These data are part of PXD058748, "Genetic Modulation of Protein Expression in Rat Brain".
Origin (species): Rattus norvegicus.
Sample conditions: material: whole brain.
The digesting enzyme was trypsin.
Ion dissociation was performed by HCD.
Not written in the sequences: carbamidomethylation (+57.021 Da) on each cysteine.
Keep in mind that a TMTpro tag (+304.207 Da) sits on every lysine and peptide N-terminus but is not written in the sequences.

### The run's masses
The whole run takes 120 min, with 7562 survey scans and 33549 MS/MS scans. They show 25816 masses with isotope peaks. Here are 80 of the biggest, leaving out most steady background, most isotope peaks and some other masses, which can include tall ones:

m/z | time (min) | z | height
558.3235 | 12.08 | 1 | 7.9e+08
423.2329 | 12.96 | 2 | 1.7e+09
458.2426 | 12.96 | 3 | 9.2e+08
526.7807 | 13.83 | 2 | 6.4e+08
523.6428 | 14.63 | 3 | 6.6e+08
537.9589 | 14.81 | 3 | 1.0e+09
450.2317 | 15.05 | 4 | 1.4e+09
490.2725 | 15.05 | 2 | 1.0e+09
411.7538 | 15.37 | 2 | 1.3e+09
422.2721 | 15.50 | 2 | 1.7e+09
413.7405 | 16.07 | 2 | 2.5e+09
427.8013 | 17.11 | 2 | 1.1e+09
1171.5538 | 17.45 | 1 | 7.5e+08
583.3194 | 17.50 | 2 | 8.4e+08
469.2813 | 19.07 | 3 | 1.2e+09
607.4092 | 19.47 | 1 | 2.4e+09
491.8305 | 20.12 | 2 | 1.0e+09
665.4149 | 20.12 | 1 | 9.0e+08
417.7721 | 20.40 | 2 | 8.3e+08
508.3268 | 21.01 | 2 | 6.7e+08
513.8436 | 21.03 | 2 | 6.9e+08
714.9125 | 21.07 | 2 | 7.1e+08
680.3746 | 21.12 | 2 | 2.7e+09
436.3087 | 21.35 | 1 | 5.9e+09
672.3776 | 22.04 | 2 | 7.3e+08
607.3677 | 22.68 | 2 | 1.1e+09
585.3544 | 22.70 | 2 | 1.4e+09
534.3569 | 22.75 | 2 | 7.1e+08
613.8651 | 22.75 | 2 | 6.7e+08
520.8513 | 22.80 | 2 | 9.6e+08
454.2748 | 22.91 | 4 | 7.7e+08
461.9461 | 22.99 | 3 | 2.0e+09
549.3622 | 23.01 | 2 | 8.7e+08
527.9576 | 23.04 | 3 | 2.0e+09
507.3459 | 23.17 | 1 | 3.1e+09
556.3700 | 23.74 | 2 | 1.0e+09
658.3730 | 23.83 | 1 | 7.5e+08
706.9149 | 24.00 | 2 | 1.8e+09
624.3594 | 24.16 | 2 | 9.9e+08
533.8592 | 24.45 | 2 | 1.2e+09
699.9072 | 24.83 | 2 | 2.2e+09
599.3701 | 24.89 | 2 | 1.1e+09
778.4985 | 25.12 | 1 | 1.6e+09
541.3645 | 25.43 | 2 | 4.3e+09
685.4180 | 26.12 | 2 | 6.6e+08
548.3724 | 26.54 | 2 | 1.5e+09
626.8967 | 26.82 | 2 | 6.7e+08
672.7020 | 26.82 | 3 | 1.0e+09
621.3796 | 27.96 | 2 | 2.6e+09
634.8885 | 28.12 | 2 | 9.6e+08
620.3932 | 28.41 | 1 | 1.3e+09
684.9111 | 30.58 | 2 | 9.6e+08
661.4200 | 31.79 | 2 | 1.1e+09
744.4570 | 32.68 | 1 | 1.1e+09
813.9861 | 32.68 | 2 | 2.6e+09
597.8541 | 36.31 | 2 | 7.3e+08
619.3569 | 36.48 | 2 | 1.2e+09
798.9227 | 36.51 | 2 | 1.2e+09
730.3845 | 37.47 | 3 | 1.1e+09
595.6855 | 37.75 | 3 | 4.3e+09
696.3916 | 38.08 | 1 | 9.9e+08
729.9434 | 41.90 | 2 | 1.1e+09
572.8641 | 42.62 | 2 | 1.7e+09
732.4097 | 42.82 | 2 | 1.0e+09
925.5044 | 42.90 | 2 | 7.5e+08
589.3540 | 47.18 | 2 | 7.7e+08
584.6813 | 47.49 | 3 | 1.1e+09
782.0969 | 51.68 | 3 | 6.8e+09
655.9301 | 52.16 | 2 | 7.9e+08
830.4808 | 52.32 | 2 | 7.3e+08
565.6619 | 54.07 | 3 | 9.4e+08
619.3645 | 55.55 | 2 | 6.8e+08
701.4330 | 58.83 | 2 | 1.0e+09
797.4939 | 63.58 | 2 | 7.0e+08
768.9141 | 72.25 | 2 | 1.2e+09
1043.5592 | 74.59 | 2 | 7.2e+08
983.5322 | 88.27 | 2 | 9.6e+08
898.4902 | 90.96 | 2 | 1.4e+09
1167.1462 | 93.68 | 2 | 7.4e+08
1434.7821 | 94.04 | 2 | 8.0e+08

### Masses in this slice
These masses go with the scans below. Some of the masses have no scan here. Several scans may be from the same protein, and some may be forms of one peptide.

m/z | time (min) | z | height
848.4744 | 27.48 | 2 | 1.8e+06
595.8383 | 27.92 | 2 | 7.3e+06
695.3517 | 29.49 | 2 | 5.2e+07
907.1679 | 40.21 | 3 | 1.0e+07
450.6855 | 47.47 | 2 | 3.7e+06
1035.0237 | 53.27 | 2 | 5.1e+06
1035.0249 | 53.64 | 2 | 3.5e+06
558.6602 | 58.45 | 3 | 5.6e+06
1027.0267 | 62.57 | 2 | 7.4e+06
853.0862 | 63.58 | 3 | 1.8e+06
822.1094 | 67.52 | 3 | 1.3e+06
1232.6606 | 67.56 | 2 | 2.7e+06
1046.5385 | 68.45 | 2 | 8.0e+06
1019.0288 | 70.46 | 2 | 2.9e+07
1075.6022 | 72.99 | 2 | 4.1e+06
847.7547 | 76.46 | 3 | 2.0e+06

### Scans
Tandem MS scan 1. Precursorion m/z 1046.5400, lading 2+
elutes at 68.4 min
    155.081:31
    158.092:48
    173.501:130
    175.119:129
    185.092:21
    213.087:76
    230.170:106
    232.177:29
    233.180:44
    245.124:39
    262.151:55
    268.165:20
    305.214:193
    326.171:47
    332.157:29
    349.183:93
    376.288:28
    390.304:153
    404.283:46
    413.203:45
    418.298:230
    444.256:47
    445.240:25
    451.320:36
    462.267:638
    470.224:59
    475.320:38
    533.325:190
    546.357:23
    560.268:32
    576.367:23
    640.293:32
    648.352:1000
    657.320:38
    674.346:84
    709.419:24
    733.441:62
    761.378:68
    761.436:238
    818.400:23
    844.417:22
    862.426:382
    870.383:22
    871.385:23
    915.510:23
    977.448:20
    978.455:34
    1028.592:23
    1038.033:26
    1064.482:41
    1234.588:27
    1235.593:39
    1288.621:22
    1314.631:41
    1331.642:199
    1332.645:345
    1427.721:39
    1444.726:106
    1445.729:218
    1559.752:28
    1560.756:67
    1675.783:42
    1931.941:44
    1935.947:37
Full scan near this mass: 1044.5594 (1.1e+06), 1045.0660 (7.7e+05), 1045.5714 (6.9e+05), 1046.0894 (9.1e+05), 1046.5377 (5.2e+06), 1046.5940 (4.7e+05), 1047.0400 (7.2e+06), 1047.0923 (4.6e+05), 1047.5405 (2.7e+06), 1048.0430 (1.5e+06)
Top hit: IDDIPGLSDTSPDLSSR
Estimated probability: 99%
Annotated peaks: 648.352 b3, 462.267 y4, 862.426 y8, 761.436 b4, 418.298 b1, 1331.642 y13, 305.214 whole tag, 533.325 b2, 390.304 a1, 175.119 y1, 1444.726 y14, 349.183 y3, 674.346 y6, 213.087 int(PD), 761.378 y7, 733.441 a4, 470.224 int(PGLSD), 262.151 y2, 158.092 y1-NH3, 326.171 int(DIP), 444.256 y4-H2O, 413.203 int(SPDL), 1064.482 y10, 245.124 y2-NH3, 1235.593 y12 isotope, 657.320 y6-NH3, 560.268 y5-NH3, 155.081 int(PG), 332.157 y3-NH3, 1559.752 y15, 1234.588 y12, 1038.033 precursor-NH3²⁺, 445.240 y4-NH3, 915.510 b6, 1028.592 b7, 844.417 y8-H2O, 185.092 int(SP), 977.448 y9, 268.165 int(IPG)

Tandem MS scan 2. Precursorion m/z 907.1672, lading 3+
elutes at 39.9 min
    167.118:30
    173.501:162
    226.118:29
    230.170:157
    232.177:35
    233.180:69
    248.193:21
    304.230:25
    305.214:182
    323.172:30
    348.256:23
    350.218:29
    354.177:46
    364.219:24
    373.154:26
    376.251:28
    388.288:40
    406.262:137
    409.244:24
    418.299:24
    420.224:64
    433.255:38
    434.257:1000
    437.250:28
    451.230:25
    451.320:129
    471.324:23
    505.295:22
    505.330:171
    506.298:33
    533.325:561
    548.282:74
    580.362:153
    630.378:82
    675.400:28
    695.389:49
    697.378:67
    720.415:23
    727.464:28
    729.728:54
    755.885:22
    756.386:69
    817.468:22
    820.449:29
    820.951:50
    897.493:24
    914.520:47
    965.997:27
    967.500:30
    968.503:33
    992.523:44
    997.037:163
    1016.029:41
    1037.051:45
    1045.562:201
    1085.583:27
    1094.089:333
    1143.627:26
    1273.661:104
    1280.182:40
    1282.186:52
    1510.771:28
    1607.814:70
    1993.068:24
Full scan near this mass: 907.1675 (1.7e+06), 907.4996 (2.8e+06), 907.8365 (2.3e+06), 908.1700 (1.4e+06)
Top hit: EVPPPQQPLRPPSPAEDEK
Estimated probability: 99%
Annotated peaks: 434.257 b1, 533.325 b2, 1094.089 y17²⁺, 1045.562 y16²⁺, 305.214 whole tag, 505.330 a2, 997.037 y15²⁺, 580.362 y2, 406.262 a1, 451.320 y1, 1273.661 y9, 630.378 b3, 548.282 int(PPPQQ), 697.378 y16³⁺, 420.224 int(PPPQ), 729.728 y17³⁺, 820.951 y12²⁺ isotope, 695.389 y3, 354.177 int(PQQ), 1037.051 y16-NH3²⁺, 992.523 y6, 323.172 int(PPQ), 820.449 y12²⁺, 226.118 int(PQ), 1085.583 y17-NH3²⁺, 1143.627 y18²⁺, 451.230 int(PPQQ), 1993.068 y15, 720.415 int(PQQPLR)

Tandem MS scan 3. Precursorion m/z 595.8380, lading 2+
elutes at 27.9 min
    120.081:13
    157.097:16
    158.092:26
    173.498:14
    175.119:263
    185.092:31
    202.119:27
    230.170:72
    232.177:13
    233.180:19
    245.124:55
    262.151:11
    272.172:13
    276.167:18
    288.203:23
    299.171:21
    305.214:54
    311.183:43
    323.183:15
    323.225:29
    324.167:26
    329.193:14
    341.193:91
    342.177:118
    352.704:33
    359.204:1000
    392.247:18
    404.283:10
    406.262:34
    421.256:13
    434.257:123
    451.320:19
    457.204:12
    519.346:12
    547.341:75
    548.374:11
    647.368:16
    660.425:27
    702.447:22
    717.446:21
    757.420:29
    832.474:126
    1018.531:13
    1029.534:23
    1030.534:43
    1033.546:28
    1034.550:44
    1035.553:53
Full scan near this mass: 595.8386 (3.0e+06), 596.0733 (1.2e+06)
Top hit: EILGDPSR
Estimated probability: 99%
Annotated peaks: 359.204 y3, 175.119 y1, 832.474 b5, 434.257 b1, 342.177 y3-NH3, 341.193 y3-H2O, 547.341 b2, 245.124 y2-NH3, 305.214 whole tag, 406.262 a1, 185.092 int(PS), 757.420 y7, 660.425 b3, 158.092 y1-NH3, 717.446 b4, 157.097 int(PS-CO), 519.346 a2, 457.204 y4-NH3, 262.151 y2

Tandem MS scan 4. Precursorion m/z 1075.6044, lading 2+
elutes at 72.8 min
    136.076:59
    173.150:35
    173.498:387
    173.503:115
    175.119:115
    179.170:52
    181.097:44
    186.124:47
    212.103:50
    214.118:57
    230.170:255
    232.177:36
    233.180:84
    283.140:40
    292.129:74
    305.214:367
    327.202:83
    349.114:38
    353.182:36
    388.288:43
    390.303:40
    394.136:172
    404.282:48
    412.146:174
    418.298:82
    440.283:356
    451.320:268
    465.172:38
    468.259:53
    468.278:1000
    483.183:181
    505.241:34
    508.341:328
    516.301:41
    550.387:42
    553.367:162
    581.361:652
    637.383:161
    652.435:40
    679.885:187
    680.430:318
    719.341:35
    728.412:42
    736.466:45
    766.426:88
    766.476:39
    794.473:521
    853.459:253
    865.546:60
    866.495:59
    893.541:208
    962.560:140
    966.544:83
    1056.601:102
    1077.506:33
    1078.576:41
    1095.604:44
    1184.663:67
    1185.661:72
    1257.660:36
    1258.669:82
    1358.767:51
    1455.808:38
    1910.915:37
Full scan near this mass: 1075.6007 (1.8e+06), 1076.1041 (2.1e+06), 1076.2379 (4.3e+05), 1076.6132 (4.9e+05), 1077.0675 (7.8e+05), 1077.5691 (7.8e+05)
Top hit: YIVNVYQISEEGK
Estimated probability: 99%
Annotated peaks: 468.278 b1, 581.361 b2, 794.473 b4, 305.214 whole tag, 440.283 a1, 508.341 y2, 680.430 b3, 451.320 y1, 853.459 y5, 893.541 b5, 553.367 a2, 637.383 y3, 1056.601 b6, 766.426 y4, 966.544 y6, 327.202 int(IVN), 292.129 int(YQ), 1185.661 b7 isotope, 1184.663 b7, 865.546 a5, 136.076 immonium Y, 214.118 int(VN), 186.124 int(VN-CO), 652.435 a3, 766.476 a4, 1257.660 y8, 505.241 int(NVYQ)

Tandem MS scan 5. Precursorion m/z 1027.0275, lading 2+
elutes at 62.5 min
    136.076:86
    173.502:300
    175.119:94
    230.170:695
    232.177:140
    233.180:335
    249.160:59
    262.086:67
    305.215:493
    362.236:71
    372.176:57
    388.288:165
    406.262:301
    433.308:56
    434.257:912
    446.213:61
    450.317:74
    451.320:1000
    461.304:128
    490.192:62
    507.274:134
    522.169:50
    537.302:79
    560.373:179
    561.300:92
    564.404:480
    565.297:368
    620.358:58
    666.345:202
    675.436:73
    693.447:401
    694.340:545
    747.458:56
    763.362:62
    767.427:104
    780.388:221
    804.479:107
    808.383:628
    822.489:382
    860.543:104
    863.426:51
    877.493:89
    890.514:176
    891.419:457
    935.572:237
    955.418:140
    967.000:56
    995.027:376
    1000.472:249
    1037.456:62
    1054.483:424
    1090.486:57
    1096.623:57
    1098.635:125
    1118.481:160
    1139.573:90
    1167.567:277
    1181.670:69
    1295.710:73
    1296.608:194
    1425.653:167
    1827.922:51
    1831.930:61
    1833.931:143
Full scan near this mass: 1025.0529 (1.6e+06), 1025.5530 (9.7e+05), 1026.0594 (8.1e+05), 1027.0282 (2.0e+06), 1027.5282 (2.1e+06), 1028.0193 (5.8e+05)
Top hit: EMENM[+15.9949]YIEELK
Estimated probability: 99%
Annotated peaks: 451.320 y1, 434.257 b1, 808.383 b4, 694.340 b3, 305.215 whole tag, 564.404 y2, 891.419 b5-CH4SO, 1054.483 b6-CH4SO, 693.447 y3, 822.489 y4, 995.027 precursor-CH4SO²⁺, 565.297 b2, 406.262 a1, 1167.567 b7-CH4SO, 935.572 y5, 780.388 a4, 666.345 a3, 1296.608 b8-CH4SO, 1425.653 b9-CH4SO, 1118.481 b6, 955.418 b5, 1098.635 y6, 804.479 y4-H2O, 136.076 immonium Y, 537.302 a2, 1295.710 y8-CH4SO, 675.436 y3-H2O, 1181.670 y7-CH4SO, 262.086 int(NM[+15.9949]), 1090.486 a6, 372.176 int(IEE), 433.308 y1-H2O, 522.169 int(MENM[+15.9949])

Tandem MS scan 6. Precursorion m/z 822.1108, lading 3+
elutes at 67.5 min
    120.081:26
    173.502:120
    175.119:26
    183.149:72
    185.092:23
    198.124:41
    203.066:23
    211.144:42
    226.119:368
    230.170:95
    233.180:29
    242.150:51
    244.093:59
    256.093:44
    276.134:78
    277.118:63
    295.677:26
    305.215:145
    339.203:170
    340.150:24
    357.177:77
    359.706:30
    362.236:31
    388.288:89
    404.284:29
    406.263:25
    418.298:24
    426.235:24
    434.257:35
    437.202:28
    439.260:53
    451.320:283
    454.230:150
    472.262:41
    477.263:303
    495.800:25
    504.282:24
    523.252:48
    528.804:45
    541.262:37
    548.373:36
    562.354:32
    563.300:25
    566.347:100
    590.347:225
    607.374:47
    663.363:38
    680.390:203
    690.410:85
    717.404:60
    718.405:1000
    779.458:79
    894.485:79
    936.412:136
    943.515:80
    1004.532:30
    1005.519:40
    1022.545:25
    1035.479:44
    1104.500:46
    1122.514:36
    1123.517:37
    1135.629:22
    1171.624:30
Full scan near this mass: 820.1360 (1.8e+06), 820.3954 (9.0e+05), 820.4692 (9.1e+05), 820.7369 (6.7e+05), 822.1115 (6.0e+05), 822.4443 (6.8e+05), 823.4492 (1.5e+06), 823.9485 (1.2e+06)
Top hit: GDIQPQLDSALQDVNDK
Estimated probability: 99%
Annotated peaks: 718.405 b4, 226.119 int(QP), 477.263 b2, 451.320 y1, 590.347 b3, 680.390 y3, 339.203 int(IQP), 454.230 int(DIQP), 305.215 whole tag, 566.347 y2, 690.410 a4, 943.515 b6, 894.485 y5, 779.458 y4, 357.177 int(DIQ), 244.093 int(QD), 242.150 int(IQ), 198.124 int(QP-CO), 1005.519 y6-NH3, 663.363 y3-NH3, 541.262 int(PQLDS), 562.354 a3, 362.236 b1, 1171.624 b8, 1004.532 y6-H2O, 1022.545 y6, 203.066 int(DS), 1135.629 y7

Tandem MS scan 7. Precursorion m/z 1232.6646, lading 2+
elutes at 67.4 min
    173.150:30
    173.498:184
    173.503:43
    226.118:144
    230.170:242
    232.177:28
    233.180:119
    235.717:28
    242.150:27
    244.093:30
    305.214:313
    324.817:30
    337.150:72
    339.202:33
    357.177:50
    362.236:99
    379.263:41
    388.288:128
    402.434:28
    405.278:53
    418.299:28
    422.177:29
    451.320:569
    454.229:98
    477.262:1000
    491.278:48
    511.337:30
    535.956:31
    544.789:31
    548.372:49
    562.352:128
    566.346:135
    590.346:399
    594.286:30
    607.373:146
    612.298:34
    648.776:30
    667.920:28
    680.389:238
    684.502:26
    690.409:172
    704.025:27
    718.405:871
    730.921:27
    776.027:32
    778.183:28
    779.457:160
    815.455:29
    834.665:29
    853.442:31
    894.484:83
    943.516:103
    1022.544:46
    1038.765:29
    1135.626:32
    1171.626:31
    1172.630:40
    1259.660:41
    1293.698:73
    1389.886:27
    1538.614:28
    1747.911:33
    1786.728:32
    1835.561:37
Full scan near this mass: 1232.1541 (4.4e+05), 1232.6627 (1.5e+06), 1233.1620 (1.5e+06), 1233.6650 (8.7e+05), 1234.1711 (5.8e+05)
The same neutral mass as scan 6, at another charge and at about the same time. The peaks in common include that scan's b8, y1, y2, y3, y4, y5, y6 and y7.
Top hit: GDIQPQLDSALQDVNDK
Estimated probability: 99%
Annotated peaks: 477.262 b2, 718.405 b4, 451.320 y1, 590.346 b3, 305.214 whole tag, 680.389 y3, 690.409 a4, 779.457 y4, 226.118 int(QP), 566.346 y2, 562.352 a3, 943.516 b6, 362.236 b1, 454.229 int(DIQP), 894.484 y5, 1293.698 y9, 357.177 int(DIQ), 1022.544 y6, 1172.630 b8 isotope, 612.298 int(PQLDSA), 339.202 int(IQP), 1135.626 y7, 1171.626 b8, 244.093 int(QD), 815.455 b5, 242.150 int(IQ)

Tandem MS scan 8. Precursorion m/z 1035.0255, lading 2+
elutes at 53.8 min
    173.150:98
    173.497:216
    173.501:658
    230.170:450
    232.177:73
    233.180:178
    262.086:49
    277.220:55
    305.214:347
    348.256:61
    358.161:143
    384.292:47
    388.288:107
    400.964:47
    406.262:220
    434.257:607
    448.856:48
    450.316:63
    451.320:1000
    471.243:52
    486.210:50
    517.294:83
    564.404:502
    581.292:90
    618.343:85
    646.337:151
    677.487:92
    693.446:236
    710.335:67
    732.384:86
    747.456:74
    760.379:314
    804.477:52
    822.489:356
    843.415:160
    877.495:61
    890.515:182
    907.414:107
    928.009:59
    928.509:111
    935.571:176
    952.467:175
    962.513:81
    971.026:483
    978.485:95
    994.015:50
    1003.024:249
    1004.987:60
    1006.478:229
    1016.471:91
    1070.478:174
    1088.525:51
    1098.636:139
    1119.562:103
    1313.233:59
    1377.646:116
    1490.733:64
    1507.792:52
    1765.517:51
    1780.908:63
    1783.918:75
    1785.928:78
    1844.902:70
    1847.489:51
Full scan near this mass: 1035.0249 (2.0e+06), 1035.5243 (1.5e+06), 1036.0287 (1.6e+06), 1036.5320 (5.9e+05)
Compared with scan 5, the neutral mass is about 16.00 Da heavier. Recurring here: scan 5's b1, y1, y2, y3, y4, y5 and y6. Shifted by that mass: scan 5's b2 to 581.292, b3 to 710.335.
Top hit: EM[+15.9949]ENM[+15.9949]YIEELK
Estimated probability: 99%
Annotated peaks: 451.320 y1, 434.257 b1, 564.404 y2, 822.489 y4, 305.214 whole tag, 760.379 b4-CH4SO, 1003.024 precursor-CH4SO²⁺, 693.446 y3, 406.262 a1, 935.571 y5, 1070.478 b6-CH4SO, 646.337 b3-CH4SO, 1098.636 y6, 907.414 b5-CH4SO, 581.292 b2, 517.294 b2-CH4SO, 710.335 b3, 804.477 y4-H2O

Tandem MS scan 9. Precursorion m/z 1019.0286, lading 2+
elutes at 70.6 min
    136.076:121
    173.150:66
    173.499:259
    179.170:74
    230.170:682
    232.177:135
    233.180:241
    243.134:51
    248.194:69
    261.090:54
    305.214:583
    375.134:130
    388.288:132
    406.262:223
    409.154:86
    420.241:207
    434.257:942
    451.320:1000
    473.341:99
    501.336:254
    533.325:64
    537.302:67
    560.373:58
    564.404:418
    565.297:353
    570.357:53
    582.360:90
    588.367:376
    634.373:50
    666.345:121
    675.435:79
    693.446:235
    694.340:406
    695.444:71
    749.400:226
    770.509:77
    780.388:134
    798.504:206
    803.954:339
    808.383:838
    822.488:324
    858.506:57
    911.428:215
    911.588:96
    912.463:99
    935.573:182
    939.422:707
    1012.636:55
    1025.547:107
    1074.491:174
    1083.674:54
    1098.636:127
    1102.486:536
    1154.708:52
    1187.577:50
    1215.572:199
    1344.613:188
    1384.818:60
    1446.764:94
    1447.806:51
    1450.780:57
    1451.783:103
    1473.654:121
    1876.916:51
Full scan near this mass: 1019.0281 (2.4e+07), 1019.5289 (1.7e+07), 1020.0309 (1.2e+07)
Against scan 5, the neutral mass is about 16.00 Da lighter. Shared peaks include scan 5's b3, b4, y1, y2, y3, y4, y5 and y6. Shifted by that mass: that scan's b5 to 939.422, b6 to 1102.486.
Top hit: EMENMYIEELK
Estimated probability: 99%
Annotated peaks: 451.320 y1, 434.257 b1, 808.383 b4, 939.422 b5, 305.214 whole tag, 1102.486 b6, 564.404 y2, 694.340 b3, 565.297 b2, 822.488 y4, 693.446 y3, 406.262 a1, 911.428 a5, 1215.572 b7, 1344.613 b8, 935.573 y5, 1074.491 a6, 780.388 a4, 375.134 int(MEN), 1098.636 y6, 666.345 a3, 1473.654 b9, 136.076 immonium Y, 409.154 int(NMY), 675.435 y3-H2O, 537.302 a2, 261.090 int(ME), 243.134 int(IE), 1187.577 a7

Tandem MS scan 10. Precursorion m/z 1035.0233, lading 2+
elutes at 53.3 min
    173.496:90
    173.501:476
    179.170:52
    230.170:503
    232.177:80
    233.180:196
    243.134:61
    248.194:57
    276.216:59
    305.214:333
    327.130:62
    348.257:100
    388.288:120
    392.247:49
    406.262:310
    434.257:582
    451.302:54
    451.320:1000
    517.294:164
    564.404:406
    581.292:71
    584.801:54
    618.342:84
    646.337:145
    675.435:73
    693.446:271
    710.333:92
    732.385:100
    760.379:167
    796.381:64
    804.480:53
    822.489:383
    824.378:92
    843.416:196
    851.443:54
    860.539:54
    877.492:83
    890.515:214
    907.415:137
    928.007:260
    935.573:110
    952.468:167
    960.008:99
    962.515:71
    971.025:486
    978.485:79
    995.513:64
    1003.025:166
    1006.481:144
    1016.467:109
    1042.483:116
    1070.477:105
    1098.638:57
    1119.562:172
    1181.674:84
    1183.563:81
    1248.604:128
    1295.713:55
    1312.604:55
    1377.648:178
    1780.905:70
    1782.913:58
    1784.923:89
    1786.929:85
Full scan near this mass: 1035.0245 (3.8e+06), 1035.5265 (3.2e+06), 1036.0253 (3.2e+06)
Same precursor as scan 8 and at about the same time. Shared peaks include that scan's b2, b3, y1, y2, y3, y4, y5 and y6.
Top hit: EM[+15.9949]ENM[+15.9949]YIEELK
Estimated probability: 99%
Annotated peaks: 451.320 y1, 434.257 b1, 564.404 y2, 822.489 y4, 305.214 whole tag, 406.262 a1, 693.446 y3, 760.379 b4-CH4SO, 1003.025 precursor-CH4SO²⁺, 517.294 b2-CH4SO, 646.337 b3-CH4SO, 907.415 b5-CH4SO, 935.573 y5, 1070.477 b6-CH4SO, 824.378 b4, 710.333 b3, 1181.674 y7-CH4SO, 1183.563 b7-CH4SO, 675.435 y3-H2O, 581.292 b2, 796.381 a4, 1098.638 y6, 1295.713 y8-CH4SO, 1312.604 b8-CH4SO, 804.480 y4-H2O

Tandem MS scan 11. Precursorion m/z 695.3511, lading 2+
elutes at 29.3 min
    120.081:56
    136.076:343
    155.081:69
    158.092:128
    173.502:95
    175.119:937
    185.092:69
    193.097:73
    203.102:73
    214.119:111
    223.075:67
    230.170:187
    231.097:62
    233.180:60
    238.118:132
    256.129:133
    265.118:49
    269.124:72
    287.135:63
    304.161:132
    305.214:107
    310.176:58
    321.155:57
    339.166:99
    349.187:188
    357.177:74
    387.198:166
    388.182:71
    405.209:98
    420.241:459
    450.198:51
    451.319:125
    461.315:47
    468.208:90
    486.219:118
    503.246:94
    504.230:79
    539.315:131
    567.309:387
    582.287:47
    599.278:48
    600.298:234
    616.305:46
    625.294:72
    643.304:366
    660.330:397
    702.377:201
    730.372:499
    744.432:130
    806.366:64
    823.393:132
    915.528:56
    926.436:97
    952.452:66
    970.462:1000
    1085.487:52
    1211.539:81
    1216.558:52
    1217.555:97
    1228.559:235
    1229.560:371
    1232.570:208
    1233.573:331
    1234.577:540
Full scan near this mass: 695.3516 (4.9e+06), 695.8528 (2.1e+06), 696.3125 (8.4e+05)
Top hit: DFYPGTTER
Estimated probability: 99%
Annotated peaks: 970.462 y8, 175.119 y1, 730.372 b3, 420.241 b1, 660.330 y6, 567.309 b2, 643.304 y6-NH3, 136.076 immonium Y, 702.377 a3, 387.198 y3-H2O, 256.129 int(PGT), 238.118 int(PGT-H2O), 823.393 y7, 304.161 y2, 539.315 a2, 158.092 y1-NH3, 486.219 int(PGTTE), 305.214 whole tag, 405.209 y3, 357.177 int(PGTT), 203.102 int(TT), 388.182 y3-NH3, 155.081 int(PG), 185.092 int(TT-H2O), 952.452 y8-H2O, 806.366 y7-NH3, 287.135 y2-NH3, 231.097 int(TE), 120.081 immonium F

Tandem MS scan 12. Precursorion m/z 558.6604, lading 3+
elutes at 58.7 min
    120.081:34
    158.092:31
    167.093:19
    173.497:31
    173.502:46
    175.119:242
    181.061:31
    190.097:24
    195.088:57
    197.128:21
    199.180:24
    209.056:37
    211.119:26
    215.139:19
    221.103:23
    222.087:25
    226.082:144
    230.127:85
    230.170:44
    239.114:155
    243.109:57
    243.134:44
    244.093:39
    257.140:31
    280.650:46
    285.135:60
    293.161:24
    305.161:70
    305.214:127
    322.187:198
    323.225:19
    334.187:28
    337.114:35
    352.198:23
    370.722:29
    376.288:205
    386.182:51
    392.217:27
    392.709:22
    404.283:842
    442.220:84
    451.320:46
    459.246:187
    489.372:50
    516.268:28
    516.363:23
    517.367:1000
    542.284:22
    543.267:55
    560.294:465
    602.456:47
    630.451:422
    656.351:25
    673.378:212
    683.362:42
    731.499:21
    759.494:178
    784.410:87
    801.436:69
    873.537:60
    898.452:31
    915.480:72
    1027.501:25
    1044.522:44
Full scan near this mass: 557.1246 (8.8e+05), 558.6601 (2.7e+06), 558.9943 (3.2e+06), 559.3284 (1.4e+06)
Top hit: VLLENQITHFR
Estimated probability: 99%
Annotated peaks: 517.367 b2, 404.283 b1, 560.294 y4, 630.451 b3, 175.119 y1, 673.378 y5, 376.288 a1, 322.187 y2, 459.246 y3, 759.494 b4, 239.114 int(TH), 226.082 int(EN-H2O), 305.214 whole tag, 784.410 y6-NH3, 230.127 y3²⁺, 442.220 y3-NH3, 915.480 y7, 305.161 y2-NH3, 801.436 y6, 873.537 b5, 285.135 int(HF), 243.109 int(NQ), 543.267 y4-NH3, 386.182 int(THF), 489.372 a2, 602.456 a3, 280.650 y4²⁺, 1044.522 y8, 243.134 int(LE), 244.093 int(EN), 120.081 immonium F, 898.452 y7-NH3, 257.140 int(HF-CO), 158.092 y1-NH3, 334.187 int(ITH-H2O), 392.217 y6-H2O²⁺, 211.119 int(TH-CO), 1027.501 y8-NH3, 656.351 y5-NH3, 352.198 int(ITH), 221.103 int(TH-H2O), 542.284 y4-H2O, 392.709 y6-NH3²⁺, 731.499 a4, 197.128 int(IT-H2O), 215.139 int(IT)

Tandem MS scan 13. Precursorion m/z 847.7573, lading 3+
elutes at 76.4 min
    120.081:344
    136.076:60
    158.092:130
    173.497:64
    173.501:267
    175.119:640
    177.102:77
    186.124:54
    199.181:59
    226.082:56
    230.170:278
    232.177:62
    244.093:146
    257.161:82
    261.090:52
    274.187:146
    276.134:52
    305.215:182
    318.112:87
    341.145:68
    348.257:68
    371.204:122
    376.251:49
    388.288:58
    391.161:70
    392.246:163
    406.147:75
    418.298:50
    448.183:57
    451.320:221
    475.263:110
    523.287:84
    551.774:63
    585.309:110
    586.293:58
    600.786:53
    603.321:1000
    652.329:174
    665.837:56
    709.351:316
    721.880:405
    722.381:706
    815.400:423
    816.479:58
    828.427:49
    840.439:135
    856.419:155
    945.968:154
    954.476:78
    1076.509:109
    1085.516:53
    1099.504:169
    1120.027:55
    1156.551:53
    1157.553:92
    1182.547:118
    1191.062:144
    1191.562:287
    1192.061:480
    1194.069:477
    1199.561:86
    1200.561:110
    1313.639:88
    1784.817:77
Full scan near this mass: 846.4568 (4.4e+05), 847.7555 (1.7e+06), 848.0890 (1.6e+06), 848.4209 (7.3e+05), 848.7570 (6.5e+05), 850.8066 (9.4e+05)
Top hit: SMEGFQDLLNMRPDQSNVR
Estimated probability: 99%
Annotated peaks: 603.321 y5, 722.381 y12²⁺ isotope, 175.119 y1, 815.400 y7, 721.880 y12²⁺, 120.081 immonium F, 709.351 b4, 305.215 whole tag, 652.329 b3, 1099.504 b7, 392.246 b1, 856.419 b5, 274.187 y2, 244.093 int(QD), 158.092 y1-NH3, 371.204 y3-NH3, 1200.561 y10-NH3 isotope, 585.309 y5-H2O, 475.263 y4, 318.112 int(MEG), 1199.561 y10-NH3, 523.287 b2, 257.161 y2-NH3, 954.476 y8-NH3, 391.161 int(FQD), 341.145 int(PDQ), 551.774 y9²⁺, 586.293 y5-NH3, 448.183 int(GFQD), 1085.516 y9-NH3, 276.134 int(FQ), 261.090 int(ME), 828.427 a5

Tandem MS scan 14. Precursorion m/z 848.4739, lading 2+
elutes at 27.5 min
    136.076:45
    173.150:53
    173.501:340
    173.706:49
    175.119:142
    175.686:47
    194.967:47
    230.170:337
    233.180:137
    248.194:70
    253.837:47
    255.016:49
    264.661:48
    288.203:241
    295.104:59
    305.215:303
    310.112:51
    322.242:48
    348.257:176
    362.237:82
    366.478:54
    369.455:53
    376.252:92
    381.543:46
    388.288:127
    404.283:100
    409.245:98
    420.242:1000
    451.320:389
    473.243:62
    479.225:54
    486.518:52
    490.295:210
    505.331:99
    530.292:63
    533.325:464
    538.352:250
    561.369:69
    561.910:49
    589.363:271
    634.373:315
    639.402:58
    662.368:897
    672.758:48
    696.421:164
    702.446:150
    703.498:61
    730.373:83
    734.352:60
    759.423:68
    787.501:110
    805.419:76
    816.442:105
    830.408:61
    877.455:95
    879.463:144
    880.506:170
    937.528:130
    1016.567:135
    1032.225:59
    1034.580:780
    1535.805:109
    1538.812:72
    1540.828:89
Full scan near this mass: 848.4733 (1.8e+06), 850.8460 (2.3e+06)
Top hit: DLEPGPSGTSK
Estimated probability: 99%
Annotated peaks: 420.242 b1, 662.368 b3, 1034.580 y8, 533.325 b2, 451.320 y1, 634.373 a3, 305.215 whole tag, 538.352 y2, 880.506 y6, 696.421 y4, 1016.567 y8-H2O, 937.528 y7, 816.442 b5, 505.331 a2, 759.423 b4, 639.402 y3

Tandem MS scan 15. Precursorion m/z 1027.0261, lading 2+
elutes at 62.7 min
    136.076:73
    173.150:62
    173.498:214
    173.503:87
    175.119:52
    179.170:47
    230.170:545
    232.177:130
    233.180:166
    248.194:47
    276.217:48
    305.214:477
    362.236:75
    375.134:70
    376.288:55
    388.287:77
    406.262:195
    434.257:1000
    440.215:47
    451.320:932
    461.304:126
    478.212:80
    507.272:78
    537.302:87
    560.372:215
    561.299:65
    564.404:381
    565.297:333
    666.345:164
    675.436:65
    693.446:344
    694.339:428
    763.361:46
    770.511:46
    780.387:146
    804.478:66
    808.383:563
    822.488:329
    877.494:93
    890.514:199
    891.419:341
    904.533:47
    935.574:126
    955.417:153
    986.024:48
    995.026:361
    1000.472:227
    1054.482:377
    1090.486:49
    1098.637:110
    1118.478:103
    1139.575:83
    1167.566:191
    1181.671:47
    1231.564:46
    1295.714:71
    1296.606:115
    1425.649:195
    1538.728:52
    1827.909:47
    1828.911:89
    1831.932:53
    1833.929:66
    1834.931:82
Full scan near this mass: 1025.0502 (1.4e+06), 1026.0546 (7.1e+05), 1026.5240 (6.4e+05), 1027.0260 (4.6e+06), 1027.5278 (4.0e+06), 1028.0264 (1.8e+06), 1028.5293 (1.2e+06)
The same precursor as scan 5 and at about the same time. The peaks in common include that scan's b5, b6, y1, y2, y3, y4, y5 and y6.
Top hit: EMENM[+15.9949]YIEELK
Estimated probability: 99%
Annotated peaks: 434.257 b1, 451.320 y1, 808.383 b4, 305.214 whole tag, 694.339 b3, 564.404 y2, 1054.482 b6-CH4SO, 995.026 precursor-CH4SO²⁺, 693.446 y3, 891.419 b5-CH4SO, 565.297 b2, 822.488 y4, 406.262 a1, 1425.649 b9-CH4SO, 1167.566 b7-CH4SO, 666.345 a3, 955.417 b5, 780.387 a4, 935.574 y5, 1296.606 b8-CH4SO, 1098.637 y6, 1118.478 b6, 537.302 a2, 136.076 immonium Y, 1295.714 y8-CH4SO, 375.134 int(MEN), 804.478 y4-H2O, 675.436 y3-H2O, 1538.728 b10-CH4SO, 1090.486 a6, 1181.671 y7-CH4SO, 1231.564 b7

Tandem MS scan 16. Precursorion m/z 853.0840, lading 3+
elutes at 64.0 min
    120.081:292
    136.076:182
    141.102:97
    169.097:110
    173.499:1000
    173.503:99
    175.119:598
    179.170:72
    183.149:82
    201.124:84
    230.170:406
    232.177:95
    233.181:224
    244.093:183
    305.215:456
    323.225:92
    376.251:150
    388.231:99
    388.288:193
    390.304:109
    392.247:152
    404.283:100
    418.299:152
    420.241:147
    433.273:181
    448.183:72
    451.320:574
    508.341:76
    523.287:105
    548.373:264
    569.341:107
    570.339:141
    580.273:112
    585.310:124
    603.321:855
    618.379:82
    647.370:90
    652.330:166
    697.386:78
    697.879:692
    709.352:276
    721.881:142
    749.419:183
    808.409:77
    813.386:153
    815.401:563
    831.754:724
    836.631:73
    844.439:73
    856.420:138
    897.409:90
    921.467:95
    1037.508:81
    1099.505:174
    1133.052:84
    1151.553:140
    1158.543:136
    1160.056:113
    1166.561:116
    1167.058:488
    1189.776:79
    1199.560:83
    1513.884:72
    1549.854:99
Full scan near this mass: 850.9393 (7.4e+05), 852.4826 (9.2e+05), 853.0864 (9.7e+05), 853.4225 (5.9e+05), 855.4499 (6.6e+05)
Compared with scan 13, the neutral mass is about 15.98 Da heavier. The peaks in common include that scan's b2, b3, b4, b5, b7, y1, y5 and y7.
Top hit: SMEGFQDLLNM[+15.9949]RPDQSNVR
Estimated probability: 99%
Annotated peaks: 603.321 y5, 831.754 precursor-CH4SO³⁺, 175.119 y1, 815.401 y7, 305.215 whole tag, 120.081 immonium F, 709.352 b4, 1099.505 b7, 652.330 b3, 392.247 b1, 856.420 b5, 585.310 y5-H2O, 523.287 b2, 388.231 y3, 448.183 int(GFQD)

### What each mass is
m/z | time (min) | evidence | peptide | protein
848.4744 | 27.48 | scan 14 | DLEPGPSGTSK | Sympk
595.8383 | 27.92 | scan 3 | EILGDPSR | Rnasel
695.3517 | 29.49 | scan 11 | DFYPGTTER | Nova1
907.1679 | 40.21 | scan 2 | EVPPPQQPLRPPSPAEDEK | Prkcsh
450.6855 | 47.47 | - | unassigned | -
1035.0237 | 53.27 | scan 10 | EM[+15.9949]ENM[+15.9949]YIEELK | Cadps
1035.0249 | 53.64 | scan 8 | EM[+15.9949]ENM[+15.9949]YIEELK | Cadps
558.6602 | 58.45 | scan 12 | VLLENQITHFR | Cadps
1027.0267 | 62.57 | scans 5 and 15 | EMENM[+15.9949]YIEELK | Cadps
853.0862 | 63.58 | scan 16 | SMEGFQDLLNM[+15.9949]RPDQSNVR | Slc12a6
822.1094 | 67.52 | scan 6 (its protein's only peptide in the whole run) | GDIQPQLDSALQDVNDK | Mtss1 (rests on one peptide)
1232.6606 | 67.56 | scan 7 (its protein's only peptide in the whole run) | GDIQPQLDSALQDVNDK | Mtss1 (rests on one peptide)
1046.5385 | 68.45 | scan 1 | IDDIPGLSDTSPDLSSR | Slc12a6
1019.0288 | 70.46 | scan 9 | EMENMYIEELK | Cadps
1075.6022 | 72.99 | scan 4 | YIVNVYQISEEGK | Fn1
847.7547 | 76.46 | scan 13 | SMEGFQDLLNMRPDQSNVR | Slc12a6

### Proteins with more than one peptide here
- Scans 1, 13 and 16: 2 peptides of RCG27287, isoform CRA_a (Slc12a6, A6HP46). These scans cover residues 22-38 and 1064-1082 of its 1150 residues.
- Scans 5, 8, 9, 10, 12 and 15: 2 peptides of Calcium-dependent secretion activator 1 (Cadps, Q62717). These scans cover residues 332-342 and 786-796 of its 1289 residues.